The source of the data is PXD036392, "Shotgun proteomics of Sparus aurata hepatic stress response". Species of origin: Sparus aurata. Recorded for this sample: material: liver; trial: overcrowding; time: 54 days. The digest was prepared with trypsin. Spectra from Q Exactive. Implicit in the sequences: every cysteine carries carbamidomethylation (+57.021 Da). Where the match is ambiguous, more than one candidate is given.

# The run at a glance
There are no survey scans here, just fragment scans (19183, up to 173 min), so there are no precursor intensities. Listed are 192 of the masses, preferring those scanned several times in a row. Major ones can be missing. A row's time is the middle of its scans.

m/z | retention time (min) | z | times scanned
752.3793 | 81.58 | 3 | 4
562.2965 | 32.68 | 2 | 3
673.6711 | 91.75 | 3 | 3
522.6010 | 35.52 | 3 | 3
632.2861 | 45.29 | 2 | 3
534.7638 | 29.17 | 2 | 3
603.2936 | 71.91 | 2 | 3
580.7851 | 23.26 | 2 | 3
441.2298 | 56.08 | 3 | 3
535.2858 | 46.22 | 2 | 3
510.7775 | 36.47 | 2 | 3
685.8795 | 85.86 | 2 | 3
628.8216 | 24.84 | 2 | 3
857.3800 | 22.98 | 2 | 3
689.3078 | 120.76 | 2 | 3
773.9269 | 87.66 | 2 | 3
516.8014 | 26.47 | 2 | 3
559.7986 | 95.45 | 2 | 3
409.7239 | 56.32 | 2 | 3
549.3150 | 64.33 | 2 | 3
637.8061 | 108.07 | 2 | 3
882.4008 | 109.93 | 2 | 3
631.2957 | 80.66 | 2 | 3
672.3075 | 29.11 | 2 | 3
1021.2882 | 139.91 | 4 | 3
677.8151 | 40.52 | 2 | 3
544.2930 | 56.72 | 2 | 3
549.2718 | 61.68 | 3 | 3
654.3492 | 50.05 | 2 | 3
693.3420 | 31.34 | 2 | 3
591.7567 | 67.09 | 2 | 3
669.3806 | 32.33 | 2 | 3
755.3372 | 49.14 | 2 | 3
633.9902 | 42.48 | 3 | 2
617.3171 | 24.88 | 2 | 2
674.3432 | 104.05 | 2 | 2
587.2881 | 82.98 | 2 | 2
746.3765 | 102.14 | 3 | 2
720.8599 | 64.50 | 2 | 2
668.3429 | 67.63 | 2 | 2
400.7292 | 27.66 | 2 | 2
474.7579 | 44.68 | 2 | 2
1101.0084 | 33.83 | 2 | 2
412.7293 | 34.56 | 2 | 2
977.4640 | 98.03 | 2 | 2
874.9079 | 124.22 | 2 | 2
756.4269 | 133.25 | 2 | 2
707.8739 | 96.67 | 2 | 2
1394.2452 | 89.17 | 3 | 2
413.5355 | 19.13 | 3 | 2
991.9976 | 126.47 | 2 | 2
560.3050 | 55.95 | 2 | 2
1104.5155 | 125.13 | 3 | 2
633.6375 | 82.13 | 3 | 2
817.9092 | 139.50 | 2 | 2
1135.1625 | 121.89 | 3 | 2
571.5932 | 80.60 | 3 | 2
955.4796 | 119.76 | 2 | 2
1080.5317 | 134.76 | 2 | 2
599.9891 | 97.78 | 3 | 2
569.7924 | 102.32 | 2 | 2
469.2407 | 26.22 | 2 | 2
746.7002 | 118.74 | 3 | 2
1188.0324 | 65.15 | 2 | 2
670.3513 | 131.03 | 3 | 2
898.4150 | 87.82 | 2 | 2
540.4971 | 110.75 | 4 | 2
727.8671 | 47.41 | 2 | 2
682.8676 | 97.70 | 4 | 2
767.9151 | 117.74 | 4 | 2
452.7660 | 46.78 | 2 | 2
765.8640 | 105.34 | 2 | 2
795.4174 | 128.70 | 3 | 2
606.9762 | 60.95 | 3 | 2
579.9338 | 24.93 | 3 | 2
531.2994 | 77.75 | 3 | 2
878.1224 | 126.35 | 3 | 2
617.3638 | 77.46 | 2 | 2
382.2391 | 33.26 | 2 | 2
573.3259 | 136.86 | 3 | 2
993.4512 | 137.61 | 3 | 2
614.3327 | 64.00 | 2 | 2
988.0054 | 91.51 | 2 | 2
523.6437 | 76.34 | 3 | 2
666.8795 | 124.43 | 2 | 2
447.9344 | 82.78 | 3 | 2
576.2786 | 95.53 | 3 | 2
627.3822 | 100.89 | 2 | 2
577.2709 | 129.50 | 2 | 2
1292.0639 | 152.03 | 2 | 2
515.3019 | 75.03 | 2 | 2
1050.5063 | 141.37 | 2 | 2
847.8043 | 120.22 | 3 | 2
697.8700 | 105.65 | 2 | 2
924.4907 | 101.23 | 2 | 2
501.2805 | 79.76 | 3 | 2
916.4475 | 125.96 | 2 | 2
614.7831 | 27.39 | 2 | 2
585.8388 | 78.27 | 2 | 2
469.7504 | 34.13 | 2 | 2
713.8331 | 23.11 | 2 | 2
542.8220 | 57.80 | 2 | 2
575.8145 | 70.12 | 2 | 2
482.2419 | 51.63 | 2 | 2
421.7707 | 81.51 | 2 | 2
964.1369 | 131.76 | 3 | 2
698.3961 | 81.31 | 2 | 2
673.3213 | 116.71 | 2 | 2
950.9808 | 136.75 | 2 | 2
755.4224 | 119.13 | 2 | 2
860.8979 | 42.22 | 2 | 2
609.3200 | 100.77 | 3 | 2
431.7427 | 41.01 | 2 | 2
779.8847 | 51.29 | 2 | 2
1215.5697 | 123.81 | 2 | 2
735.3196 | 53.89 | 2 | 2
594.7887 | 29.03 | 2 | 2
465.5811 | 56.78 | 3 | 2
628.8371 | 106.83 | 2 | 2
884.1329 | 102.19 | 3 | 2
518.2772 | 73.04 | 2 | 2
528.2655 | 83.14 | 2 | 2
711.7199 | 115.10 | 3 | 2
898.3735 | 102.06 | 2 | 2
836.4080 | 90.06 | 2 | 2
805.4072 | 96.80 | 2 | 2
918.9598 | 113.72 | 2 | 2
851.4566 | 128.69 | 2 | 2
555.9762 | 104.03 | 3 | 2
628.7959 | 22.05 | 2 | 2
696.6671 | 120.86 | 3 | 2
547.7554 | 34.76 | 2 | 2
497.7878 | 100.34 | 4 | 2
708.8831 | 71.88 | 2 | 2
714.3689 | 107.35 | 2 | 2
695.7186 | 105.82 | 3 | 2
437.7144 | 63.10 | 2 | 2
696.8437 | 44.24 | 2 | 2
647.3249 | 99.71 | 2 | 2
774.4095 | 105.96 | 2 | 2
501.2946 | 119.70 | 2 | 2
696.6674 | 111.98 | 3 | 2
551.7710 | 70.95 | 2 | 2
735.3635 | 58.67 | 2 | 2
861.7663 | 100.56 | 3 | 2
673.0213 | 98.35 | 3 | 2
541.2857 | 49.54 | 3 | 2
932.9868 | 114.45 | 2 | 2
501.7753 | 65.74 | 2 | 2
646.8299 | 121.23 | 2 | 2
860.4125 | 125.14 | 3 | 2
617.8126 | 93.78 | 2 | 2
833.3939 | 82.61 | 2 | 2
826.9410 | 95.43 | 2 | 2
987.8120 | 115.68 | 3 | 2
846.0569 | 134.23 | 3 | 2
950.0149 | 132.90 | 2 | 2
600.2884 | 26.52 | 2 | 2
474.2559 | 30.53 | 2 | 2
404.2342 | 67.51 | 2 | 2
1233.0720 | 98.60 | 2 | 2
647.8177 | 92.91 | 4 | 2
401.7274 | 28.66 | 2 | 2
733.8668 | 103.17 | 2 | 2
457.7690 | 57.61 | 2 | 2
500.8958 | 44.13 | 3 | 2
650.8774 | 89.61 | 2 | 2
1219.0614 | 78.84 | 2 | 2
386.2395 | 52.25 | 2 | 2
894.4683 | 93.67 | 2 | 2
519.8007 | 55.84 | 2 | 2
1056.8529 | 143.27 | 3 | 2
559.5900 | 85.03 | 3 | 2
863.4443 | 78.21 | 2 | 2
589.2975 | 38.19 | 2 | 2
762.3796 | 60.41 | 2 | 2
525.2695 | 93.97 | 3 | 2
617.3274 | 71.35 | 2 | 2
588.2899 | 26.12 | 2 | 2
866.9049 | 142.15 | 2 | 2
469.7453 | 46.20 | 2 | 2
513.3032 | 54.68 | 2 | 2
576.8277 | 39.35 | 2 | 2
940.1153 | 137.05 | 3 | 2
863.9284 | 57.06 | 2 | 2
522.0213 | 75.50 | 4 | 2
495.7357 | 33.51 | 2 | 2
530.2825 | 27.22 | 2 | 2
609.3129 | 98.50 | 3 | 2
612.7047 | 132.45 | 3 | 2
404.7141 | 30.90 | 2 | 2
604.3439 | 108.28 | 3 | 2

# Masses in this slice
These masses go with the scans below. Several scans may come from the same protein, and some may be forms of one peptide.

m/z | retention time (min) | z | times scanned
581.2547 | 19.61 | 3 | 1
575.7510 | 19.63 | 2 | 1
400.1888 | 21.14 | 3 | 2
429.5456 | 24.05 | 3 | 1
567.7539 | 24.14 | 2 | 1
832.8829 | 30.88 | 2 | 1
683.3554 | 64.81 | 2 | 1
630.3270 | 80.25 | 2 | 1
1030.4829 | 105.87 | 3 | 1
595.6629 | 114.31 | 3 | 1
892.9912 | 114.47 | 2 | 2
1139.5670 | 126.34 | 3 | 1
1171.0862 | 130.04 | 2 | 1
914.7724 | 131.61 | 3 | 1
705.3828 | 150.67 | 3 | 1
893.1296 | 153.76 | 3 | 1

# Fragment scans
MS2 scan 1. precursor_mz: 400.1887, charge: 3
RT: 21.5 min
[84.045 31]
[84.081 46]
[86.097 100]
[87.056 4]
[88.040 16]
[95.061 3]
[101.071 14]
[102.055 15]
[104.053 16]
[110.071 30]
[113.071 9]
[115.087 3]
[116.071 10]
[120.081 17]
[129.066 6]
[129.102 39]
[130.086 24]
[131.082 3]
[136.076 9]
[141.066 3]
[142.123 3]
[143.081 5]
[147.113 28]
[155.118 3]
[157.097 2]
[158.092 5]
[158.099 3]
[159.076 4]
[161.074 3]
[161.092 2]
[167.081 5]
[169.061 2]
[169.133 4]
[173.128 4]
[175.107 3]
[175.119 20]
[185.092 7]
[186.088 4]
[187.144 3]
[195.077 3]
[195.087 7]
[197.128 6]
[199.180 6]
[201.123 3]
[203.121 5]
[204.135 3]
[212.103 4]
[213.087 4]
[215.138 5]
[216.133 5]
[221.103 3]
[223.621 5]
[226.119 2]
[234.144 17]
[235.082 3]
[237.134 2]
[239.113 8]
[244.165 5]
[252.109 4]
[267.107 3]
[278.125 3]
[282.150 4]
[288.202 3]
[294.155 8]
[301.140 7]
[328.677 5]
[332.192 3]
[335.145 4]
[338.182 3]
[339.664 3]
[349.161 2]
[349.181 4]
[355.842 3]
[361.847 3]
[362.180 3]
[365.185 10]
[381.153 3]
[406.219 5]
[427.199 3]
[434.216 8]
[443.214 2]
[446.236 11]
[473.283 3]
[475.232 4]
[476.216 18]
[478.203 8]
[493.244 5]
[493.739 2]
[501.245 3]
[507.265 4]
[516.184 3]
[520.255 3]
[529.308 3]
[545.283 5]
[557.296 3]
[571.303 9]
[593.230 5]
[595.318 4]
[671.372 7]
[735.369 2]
Top candidate: DPNHEIQMSK [confident, 99%]
From: Si:ch211-255i20.3 (si:ch211-255i20.3, A0A671Y344)
Peaks accounted for: 84.045 is immonium E-H2O, 84.081 is immonium K-NH3, 86.097 is immonium L/I, 87.056 is immonium N, 88.040 is a1, 101.071 is immonium Q, 102.055 is immonium E, 104.053 is immonium M, 110.071 is immonium H, 129.102 is y1-H2O, 130.086 is y1-NH3, 147.113 is y1, 185.092 is a2, 195.077 is b2-H2O, 213.087 is b2, 216.133 is y2-H2O, 234.144 is y2, 349.161 is internal PNH, 361.847 is y9 3+, 365.185 is y3, 381.153 is internal NHE, 475.232 is y4-H2O, 476.216 is y4-NH3, 478.203 is internal PNHE, 493.244 is y4, 493.739 is y8 2+, 593.230 is b5, 735.369 is y6

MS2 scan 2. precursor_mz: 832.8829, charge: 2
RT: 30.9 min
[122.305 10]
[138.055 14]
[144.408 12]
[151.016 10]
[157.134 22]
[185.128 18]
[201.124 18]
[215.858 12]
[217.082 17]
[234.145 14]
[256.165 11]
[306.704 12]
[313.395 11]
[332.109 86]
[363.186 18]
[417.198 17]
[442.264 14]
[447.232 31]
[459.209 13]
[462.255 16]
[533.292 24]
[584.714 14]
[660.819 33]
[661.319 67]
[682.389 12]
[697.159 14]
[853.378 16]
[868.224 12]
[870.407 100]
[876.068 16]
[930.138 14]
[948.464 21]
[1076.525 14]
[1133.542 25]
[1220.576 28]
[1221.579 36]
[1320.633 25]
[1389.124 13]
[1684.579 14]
Top candidate: TDDISGQANTEAVESK [confident, 99%]
From: Poly(A)-specific ribonuclease PARN (PARN, A0A671TQS3)
Peaks accounted for: 217.082 is b2, 234.145 is y2, 332.109 is b3, 363.186 is y3, 462.255 is y4, 533.292 is y5, 948.464 is y9, 1076.525 is y10, 1133.542 is y11, 1220.576 is y12, 1221.579 is y12 13C

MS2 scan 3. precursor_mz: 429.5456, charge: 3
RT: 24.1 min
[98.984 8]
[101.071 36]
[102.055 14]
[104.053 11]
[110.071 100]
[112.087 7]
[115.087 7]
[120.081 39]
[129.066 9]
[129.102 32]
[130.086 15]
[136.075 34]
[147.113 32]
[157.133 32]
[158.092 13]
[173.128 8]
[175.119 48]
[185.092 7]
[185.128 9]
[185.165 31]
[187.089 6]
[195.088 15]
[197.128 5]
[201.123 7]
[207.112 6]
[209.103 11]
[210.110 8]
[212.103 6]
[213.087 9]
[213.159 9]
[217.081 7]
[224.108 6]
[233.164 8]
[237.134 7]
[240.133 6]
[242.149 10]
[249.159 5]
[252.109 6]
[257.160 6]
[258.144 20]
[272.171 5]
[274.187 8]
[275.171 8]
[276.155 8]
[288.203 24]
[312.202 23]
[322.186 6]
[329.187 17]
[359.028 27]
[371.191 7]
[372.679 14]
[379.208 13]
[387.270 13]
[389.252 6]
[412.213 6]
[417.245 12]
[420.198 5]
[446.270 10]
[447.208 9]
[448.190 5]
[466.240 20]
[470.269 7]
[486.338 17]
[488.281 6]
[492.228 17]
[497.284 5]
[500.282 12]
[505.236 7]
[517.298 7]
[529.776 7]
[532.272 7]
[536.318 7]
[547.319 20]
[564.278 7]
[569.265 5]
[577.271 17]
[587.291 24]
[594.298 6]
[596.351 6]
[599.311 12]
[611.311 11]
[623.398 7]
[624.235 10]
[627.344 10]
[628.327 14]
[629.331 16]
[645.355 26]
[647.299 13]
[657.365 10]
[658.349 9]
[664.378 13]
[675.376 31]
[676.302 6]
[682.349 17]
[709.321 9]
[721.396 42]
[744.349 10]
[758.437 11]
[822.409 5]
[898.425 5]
Top candidate: QQAHLDQSGFR [confident, 99%]
From: 5'-3' exoribonuclease (XRN2, A0A671WZZ8)
Peaks accounted for: 101.071 is a1, 110.071 is immonium H, 112.087 is immonium R-NH3, 120.081 is immonium F, 158.092 is y1-NH3, 175.119 is y1, 224.108 is b4-H2O 2+, 322.186 is y2, 379.208 is y3, 447.208 is b4-H2O, 448.190 is b4-NH3, 466.240 is y4, 577.271 is y5-NH3, 594.298 is y5, 676.302 is b6-NH3, 709.321 is y6, 822.409 is y7

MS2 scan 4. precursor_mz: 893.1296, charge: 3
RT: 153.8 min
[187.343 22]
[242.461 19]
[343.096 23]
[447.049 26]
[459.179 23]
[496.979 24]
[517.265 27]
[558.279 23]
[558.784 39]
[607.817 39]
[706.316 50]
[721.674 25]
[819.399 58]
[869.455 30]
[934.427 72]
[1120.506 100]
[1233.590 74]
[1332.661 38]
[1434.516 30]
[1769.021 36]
Top candidate: LMAQEFAALGTVLVLWDINQEGMK [probable, 90%]
From: Short chain dehydrogenase/reductase family 16C, member 5a (SDR16C5, A0A671UCQ9)
Peaks accounted for: 706.316 is y6, 819.399 is y7, 934.427 is y8, 1120.506 is y9, 1233.590 is y10, 1332.661 is y11

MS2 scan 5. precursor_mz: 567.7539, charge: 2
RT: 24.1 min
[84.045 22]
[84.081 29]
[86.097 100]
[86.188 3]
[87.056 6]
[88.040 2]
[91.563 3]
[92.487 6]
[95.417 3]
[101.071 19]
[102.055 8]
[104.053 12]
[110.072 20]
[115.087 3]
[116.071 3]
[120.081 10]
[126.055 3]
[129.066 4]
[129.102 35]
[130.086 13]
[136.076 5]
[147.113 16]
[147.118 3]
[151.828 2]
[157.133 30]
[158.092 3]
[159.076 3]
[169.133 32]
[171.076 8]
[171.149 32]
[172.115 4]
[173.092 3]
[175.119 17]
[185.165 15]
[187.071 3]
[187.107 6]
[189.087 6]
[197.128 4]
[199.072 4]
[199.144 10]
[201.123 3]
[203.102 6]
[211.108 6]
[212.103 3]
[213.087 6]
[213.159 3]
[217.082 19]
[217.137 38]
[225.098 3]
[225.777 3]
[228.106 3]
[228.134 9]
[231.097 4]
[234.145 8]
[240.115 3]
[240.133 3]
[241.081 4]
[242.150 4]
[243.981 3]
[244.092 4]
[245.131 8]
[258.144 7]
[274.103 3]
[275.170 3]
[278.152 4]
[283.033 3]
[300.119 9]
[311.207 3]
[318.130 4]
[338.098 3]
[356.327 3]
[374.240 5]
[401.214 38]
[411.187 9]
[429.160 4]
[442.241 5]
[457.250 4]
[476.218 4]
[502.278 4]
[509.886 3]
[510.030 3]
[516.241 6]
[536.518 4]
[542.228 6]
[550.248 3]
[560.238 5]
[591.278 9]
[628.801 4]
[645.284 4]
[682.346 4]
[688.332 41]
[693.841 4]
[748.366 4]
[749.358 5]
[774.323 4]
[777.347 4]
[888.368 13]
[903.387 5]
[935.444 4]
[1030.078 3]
Top candidate: TDTEPPTDMK [confident, 99%]
From: Fibronectin (FN1, A0A671XPU4)
Peaks accounted for: 84.045 is immonium E-H2O, 84.081 is immonium K-NH3, 88.040 is immonium D, 102.055 is immonium E, 104.053 is immonium M, 129.102 is y1-H2O, 130.086 is y1-NH3, 147.113 is y1, 189.087 is a2, 199.072 is b2-H2O, 217.082 is b2, 278.152 is y2, 300.119 is b3-H2O, 318.130 is b3, 429.160 is b4-H2O, 476.218 is y4-H2O, 591.278 is y5, 688.332 is y6

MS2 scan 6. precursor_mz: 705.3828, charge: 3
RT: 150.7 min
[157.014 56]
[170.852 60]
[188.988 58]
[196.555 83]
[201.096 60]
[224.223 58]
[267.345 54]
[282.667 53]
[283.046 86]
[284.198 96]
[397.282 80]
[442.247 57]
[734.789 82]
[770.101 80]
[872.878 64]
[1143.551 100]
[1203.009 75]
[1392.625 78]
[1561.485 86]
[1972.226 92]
Top candidate: LGILLGQYLGAFNLMDTFK [possible, 60%] / another sequence or form [possible, 40%]
From: Short chain dehydrogenase/reductase family 16C, member 5a (SDR16C5, A0A671UCQ9), if the peptide is right
Peaks accounted for: 284.198 is b3, 397.282 is b4, 1143.551 is y10

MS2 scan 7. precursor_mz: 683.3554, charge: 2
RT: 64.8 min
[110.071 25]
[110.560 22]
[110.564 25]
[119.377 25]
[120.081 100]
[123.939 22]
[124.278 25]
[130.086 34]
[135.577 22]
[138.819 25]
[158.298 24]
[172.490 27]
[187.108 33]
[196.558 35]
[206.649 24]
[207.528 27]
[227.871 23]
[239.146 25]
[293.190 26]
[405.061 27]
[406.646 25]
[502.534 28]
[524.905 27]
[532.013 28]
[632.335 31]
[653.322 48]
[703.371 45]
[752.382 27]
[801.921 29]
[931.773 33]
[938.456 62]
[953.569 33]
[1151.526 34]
Top candidate: LSVQGEVSTFNGK [probable, 90%]
From: Malectin (MLEC, A0A671X893)
Peaks accounted for: 120.081 is immonium F, 130.086 is y1-NH3, 187.108 is y2-NH3, 653.322 is y6, 752.382 is y7, 938.456 is y9

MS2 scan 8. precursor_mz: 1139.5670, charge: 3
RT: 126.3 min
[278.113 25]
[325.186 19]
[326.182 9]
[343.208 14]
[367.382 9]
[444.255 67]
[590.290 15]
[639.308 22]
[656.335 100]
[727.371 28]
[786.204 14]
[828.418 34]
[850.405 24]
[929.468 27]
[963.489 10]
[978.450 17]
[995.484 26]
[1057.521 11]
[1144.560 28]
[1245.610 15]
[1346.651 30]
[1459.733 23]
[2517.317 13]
Top candidate: YNVNVYELPDQGQPNLILTTSQTTAPDTPAR [probable, 90%]
From: Fibronectin (FN1, A0A671XPU4)
Peaks accounted for: 278.113 is b2, 325.186 is internal PNL, 326.182 is y3-NH3, 343.208 is y3, 444.255 is y4, 590.290 is b5, 639.308 is y6-NH3, 656.335 is y6, 727.371 is y7, 828.418 is y8, 929.468 is y9, 978.450 is b8-NH3, 995.484 is b8, 1057.521 is y10, 1144.560 is y11, 1245.610 is y12, 1346.651 is y13, 1459.733 is y14

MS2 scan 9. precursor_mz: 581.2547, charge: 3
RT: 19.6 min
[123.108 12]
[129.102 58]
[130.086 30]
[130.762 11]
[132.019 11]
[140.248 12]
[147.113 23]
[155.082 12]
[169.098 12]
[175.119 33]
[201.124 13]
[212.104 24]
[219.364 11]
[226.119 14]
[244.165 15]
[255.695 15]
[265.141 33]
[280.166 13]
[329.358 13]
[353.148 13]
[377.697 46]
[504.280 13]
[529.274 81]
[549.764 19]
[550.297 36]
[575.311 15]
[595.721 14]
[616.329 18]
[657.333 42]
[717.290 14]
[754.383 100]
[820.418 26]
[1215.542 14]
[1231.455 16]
Top candidate: EGTEEM[+15.9949]HSAPGAPQER [probable, 90%]
From: Golgin B1 (golgb1, A0A671VXN4)
Peaks accounted for: 155.082 is internal PG, 169.098 is internal AP, 175.119 is y1, 226.119 is internal PQ, 265.141 is y4 2+, 377.697 is y7 2+, 529.274 is y4, 657.333 is y6, 754.383 is y7

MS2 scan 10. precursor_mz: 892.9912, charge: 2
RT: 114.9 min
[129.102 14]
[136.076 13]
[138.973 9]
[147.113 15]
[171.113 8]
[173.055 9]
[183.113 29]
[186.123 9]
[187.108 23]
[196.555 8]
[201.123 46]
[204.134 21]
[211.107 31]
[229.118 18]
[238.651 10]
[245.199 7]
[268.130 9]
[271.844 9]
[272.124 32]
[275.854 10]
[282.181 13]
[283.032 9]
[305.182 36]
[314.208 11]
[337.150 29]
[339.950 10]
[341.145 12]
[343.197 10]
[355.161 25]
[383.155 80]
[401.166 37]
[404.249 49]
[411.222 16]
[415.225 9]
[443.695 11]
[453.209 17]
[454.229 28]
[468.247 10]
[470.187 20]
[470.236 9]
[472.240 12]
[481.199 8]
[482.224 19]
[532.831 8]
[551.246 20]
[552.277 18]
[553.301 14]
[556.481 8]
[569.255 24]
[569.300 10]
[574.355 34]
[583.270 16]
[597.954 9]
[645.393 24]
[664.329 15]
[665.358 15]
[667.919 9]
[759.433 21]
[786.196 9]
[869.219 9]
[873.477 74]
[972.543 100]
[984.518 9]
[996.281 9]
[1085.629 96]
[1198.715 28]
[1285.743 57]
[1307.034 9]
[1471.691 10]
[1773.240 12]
Top candidate: EVGDVSILVNNAGIVTGK [confident, 99%]
From: Short chain dehydrogenase/reductase family 16C, member 5a (SDR16C5, A0A671UCQ9)
Peaks accounted for: 129.102 is y1-H2O, 147.113 is y1, 171.113 is internal GI, 173.055 is internal GD, 186.123 is y2-H2O, 187.108 is y2-NH3, 201.123 is a2, 204.134 is y2, 211.107 is b2-H2O, 229.118 is b2, 268.130 is b3-H2O, 272.124 is internal VGD, 305.182 is y3, 314.208 is internal SIL, 383.155 is b4-H2O, 401.166 is b4, 404.249 is y4, 482.224 is b5-H2O, 569.255 is b6-H2O, 574.355 is y6, 645.393 is y7, 759.433 is y8, 873.477 is y9, 972.543 is y10, 1085.629 is y11, 1198.715 is y12, 1285.743 is y13

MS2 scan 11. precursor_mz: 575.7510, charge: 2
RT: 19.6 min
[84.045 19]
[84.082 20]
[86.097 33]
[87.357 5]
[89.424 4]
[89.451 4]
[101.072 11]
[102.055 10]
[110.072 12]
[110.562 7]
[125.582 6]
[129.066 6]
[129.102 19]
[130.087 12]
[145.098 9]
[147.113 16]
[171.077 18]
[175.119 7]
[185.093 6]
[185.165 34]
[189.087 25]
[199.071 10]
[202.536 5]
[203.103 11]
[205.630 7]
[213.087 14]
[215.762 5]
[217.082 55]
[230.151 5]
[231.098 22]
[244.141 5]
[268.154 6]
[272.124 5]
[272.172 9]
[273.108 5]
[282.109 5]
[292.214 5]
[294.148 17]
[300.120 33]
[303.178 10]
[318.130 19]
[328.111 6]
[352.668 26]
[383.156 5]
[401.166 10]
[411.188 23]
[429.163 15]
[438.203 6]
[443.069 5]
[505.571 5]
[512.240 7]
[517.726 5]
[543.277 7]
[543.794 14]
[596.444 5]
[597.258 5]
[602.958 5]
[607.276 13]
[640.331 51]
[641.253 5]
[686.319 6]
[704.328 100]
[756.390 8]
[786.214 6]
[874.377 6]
Against scan 5, the neutral mass is about 15.99 Da heavier. Recurring here: that scan's b2, b3 and y1. Moved by the same mass: scan 5's y2 to 294.148, y5 to 607.276, y6 to 704.328.
Top candidate: TDTEPPTDM[+15.9949]K [confident, 99%]
From: Fibronectin (FN1, A0A671XPU4)
Peaks accounted for: 84.045 is immonium E-H2O, 84.082 is immonium K-NH3, 102.055 is immonium E, 129.102 is y1-H2O, 130.087 is y1-NH3, 147.113 is y1, 189.087 is a2, 199.071 is b2-H2O, 217.082 is b2, 230.151 is y2-CH4SO, 294.148 is y2, 300.120 is b3-H2O, 318.130 is b3, 352.668 is y6 2+, 411.188 is internal PPTD, 429.163 is b4-H2O, 543.277 is y5-CH4SO, 607.276 is y5, 640.331 is y6-CH4SO, 686.319 is y6-H2O, 704.328 is y6

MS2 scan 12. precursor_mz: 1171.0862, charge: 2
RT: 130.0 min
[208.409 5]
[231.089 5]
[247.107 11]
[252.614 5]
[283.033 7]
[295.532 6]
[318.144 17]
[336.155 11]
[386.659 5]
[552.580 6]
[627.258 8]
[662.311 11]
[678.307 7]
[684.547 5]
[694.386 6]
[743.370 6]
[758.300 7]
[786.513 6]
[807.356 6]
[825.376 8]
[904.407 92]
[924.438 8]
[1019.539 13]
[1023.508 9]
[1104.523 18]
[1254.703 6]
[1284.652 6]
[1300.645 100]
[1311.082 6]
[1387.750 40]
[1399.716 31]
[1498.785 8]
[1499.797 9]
Top candidate: YTALSGSYVVPVSIPEAAEEMK [probable, 90%]
From: Bifunctional glutamate/proline--tRNA ligase (EPRS1, A0A671YUF6)
Peaks accounted for: 247.107 is b2-H2O, 318.144 is b3-H2O, 336.155 is b3, 627.258 is internal PEAAEE, 662.311 is b7-H2O, 678.307 is y6, 807.356 is y7, 825.376 is b8-H2O, 904.407 is y8, 924.438 is b9-H2O, 1023.508 is b10-H2O, 1104.523 is y10, 1300.645 is y12, 1399.716 is y13, 1498.785 is y14, 1499.797 is y14 13C

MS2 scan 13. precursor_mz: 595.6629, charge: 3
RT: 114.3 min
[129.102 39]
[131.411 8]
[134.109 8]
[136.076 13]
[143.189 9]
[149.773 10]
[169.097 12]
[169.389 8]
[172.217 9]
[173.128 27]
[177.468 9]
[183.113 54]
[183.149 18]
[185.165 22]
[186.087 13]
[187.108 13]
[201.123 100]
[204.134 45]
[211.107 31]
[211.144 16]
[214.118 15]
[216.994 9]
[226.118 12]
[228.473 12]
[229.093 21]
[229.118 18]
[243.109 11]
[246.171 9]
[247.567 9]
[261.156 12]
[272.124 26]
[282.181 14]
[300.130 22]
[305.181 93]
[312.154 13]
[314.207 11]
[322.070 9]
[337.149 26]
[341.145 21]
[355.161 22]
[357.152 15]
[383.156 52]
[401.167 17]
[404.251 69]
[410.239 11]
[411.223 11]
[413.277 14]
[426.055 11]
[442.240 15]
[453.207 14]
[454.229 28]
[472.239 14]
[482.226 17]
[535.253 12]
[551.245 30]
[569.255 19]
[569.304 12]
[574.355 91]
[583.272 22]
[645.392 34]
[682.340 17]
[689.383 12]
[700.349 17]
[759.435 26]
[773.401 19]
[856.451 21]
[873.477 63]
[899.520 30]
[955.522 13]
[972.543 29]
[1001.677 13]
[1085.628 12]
The same neutral mass as scan 10, at another charge. Shared peaks include that scan's y3, y4, y6, y7, y8, y9, y10 and y11.
Top candidate: EVGDVSILVNNAGIVTGK [confident, 99%]
From: Short chain dehydrogenase/reductase family 16C, member 5a (SDR16C5, A0A671UCQ9)
Peaks accounted for: 129.102 is y1-H2O, 186.087 is internal NA, 187.108 is y2-NH3, 201.123 is a2, 204.134 is y2, 211.107 is b2-H2O, 214.118 is internal VN, 229.093 is internal NN, 229.118 is b2, 243.109 is internal NAG, 272.124 is internal VGD, 300.130 is internal NNA, 305.181 is y3, 314.207 is internal SIL, 357.152 is internal NNAG, 383.156 is b4-H2O, 401.167 is b4, 404.251 is y4, 413.277 is internal VSIL, 482.226 is b5-H2O, 569.255 is b6-H2O, 574.355 is y6, 645.392 is y7, 682.340 is b7-H2O, 700.349 is b7, 759.435 is y8, 856.451 is y9-NH3, 873.477 is y9, 955.522 is y10-NH3, 972.543 is y10, 1085.628 is y11

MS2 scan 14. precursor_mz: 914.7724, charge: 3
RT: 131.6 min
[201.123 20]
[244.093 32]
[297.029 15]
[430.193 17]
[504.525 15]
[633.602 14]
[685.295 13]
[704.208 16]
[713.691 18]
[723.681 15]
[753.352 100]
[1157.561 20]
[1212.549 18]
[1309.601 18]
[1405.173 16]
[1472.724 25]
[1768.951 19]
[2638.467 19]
Top candidate: LSNDPGWSNVTVFLSDASVPGEGEHK [possible, 60%] / another sequence or form [possible, 40%]
From: 5'-3' exoribonuclease (XRN2, A0A671WZZ8), if the peptide is right
Peaks accounted for: 201.123 is b2, 244.093 is internal GEG, 430.193 is b4, 753.352 is y7, 1212.549 is y12

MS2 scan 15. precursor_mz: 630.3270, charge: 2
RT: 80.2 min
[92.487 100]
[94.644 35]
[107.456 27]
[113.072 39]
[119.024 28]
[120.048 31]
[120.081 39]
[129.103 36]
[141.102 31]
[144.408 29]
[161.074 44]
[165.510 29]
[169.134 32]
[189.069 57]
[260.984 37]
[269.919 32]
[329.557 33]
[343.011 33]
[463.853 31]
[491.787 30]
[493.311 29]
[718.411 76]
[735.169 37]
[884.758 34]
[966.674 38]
Top candidate: GMANPAPVFLDK [possible, 60%] / another sequence or form [possible, 40%]
From: Hephaestin (CP, A0A671YT73), if the peptide is right
Peaks accounted for: 120.081 is immonium F, 129.103 is y1-H2O, 161.074 is a2, 189.069 is b2, 718.411 is y6

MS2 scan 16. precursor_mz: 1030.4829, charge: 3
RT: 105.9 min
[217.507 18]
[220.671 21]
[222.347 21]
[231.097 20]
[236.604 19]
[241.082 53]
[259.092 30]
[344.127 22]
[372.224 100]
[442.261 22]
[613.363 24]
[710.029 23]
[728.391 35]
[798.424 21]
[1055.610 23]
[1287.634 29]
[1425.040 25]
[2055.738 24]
Top candidate: EEEEPMDVTTTHTENYQTLIDAGLPQK [possible, 60%] / another sequence or form [possible, 40%]
From: Heterogeneous nuclear ribonucleoprotein R (HNRNPR, A0A671XCU2), if the peptide is right
Peaks accounted for: 231.097 is a2, 241.082 is b2-H2O, 259.092 is b2, 344.127 is internal PMD, 372.224 is y3, 613.363 is y6, 728.391 is y7, 1055.610 is y10

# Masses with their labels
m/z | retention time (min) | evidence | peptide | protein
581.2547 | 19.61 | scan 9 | EGTEEM[+15.9949]HSAPGAPQER | golgb1
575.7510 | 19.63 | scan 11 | TDTEPPTDM[+15.9949]K | FN1
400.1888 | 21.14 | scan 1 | DPNHEIQMSK | si:ch211-255i20.3
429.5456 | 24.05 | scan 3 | QQAHLDQSGFR | XRN2
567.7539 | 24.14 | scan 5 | TDTEPPTDMK | FN1
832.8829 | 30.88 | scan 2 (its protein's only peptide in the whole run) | TDDISGQANTEAVESK | PARN (rests on one peptide)
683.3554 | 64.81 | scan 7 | LSVQGEVSTFNGK | MLEC
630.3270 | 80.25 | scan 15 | GMANPAPVFLDK (uncertain) | Hephaestin (A0A671YT73), if the peptide is right
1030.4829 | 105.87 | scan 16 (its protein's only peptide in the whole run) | EEEEPMDVTTTHTENYQTLIDAGLPQK (uncertain) | HNRNPR, if the peptide is right (rests on one peptide)
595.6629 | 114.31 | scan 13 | EVGDVSILVNNAGIVTGK | SDR16C5
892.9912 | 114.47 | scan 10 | EVGDVSILVNNAGIVTGK | SDR16C5
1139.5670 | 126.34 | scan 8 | YNVNVYELPDQGQPNLILTTSQTTAPDTPAR | FN1
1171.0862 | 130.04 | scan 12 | YTALSGSYVVPVSIPEAAEEMK | EPRS1
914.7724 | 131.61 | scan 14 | LSNDPGWSNVTVFLSDASVPGEGEHK (uncertain) | XRN2, if the peptide is right
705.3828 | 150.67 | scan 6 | LGILLGQYLGAFNLMDTFK (uncertain) | SDR16C5, if the peptide is right
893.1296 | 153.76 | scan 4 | LMAQEFAALGTVLVLWDINQEGMK | SDR16C5

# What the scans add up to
- Scans 4, 10 and 13: 2 peptides of Short chain dehydrogenase/reductase family 16C, member 5a (SDR16C5, A0A671UCQ9). These scans cover residues 51-74 and 111-128 of its 306 residues. Scan 6 may belong here too.
- Scans 5, 8 and 11: 2 peptides of Fibronectin (FN1, A0A671XPU4). These scans cover residues 763-793 and 1602-1611 of its 2413 residues.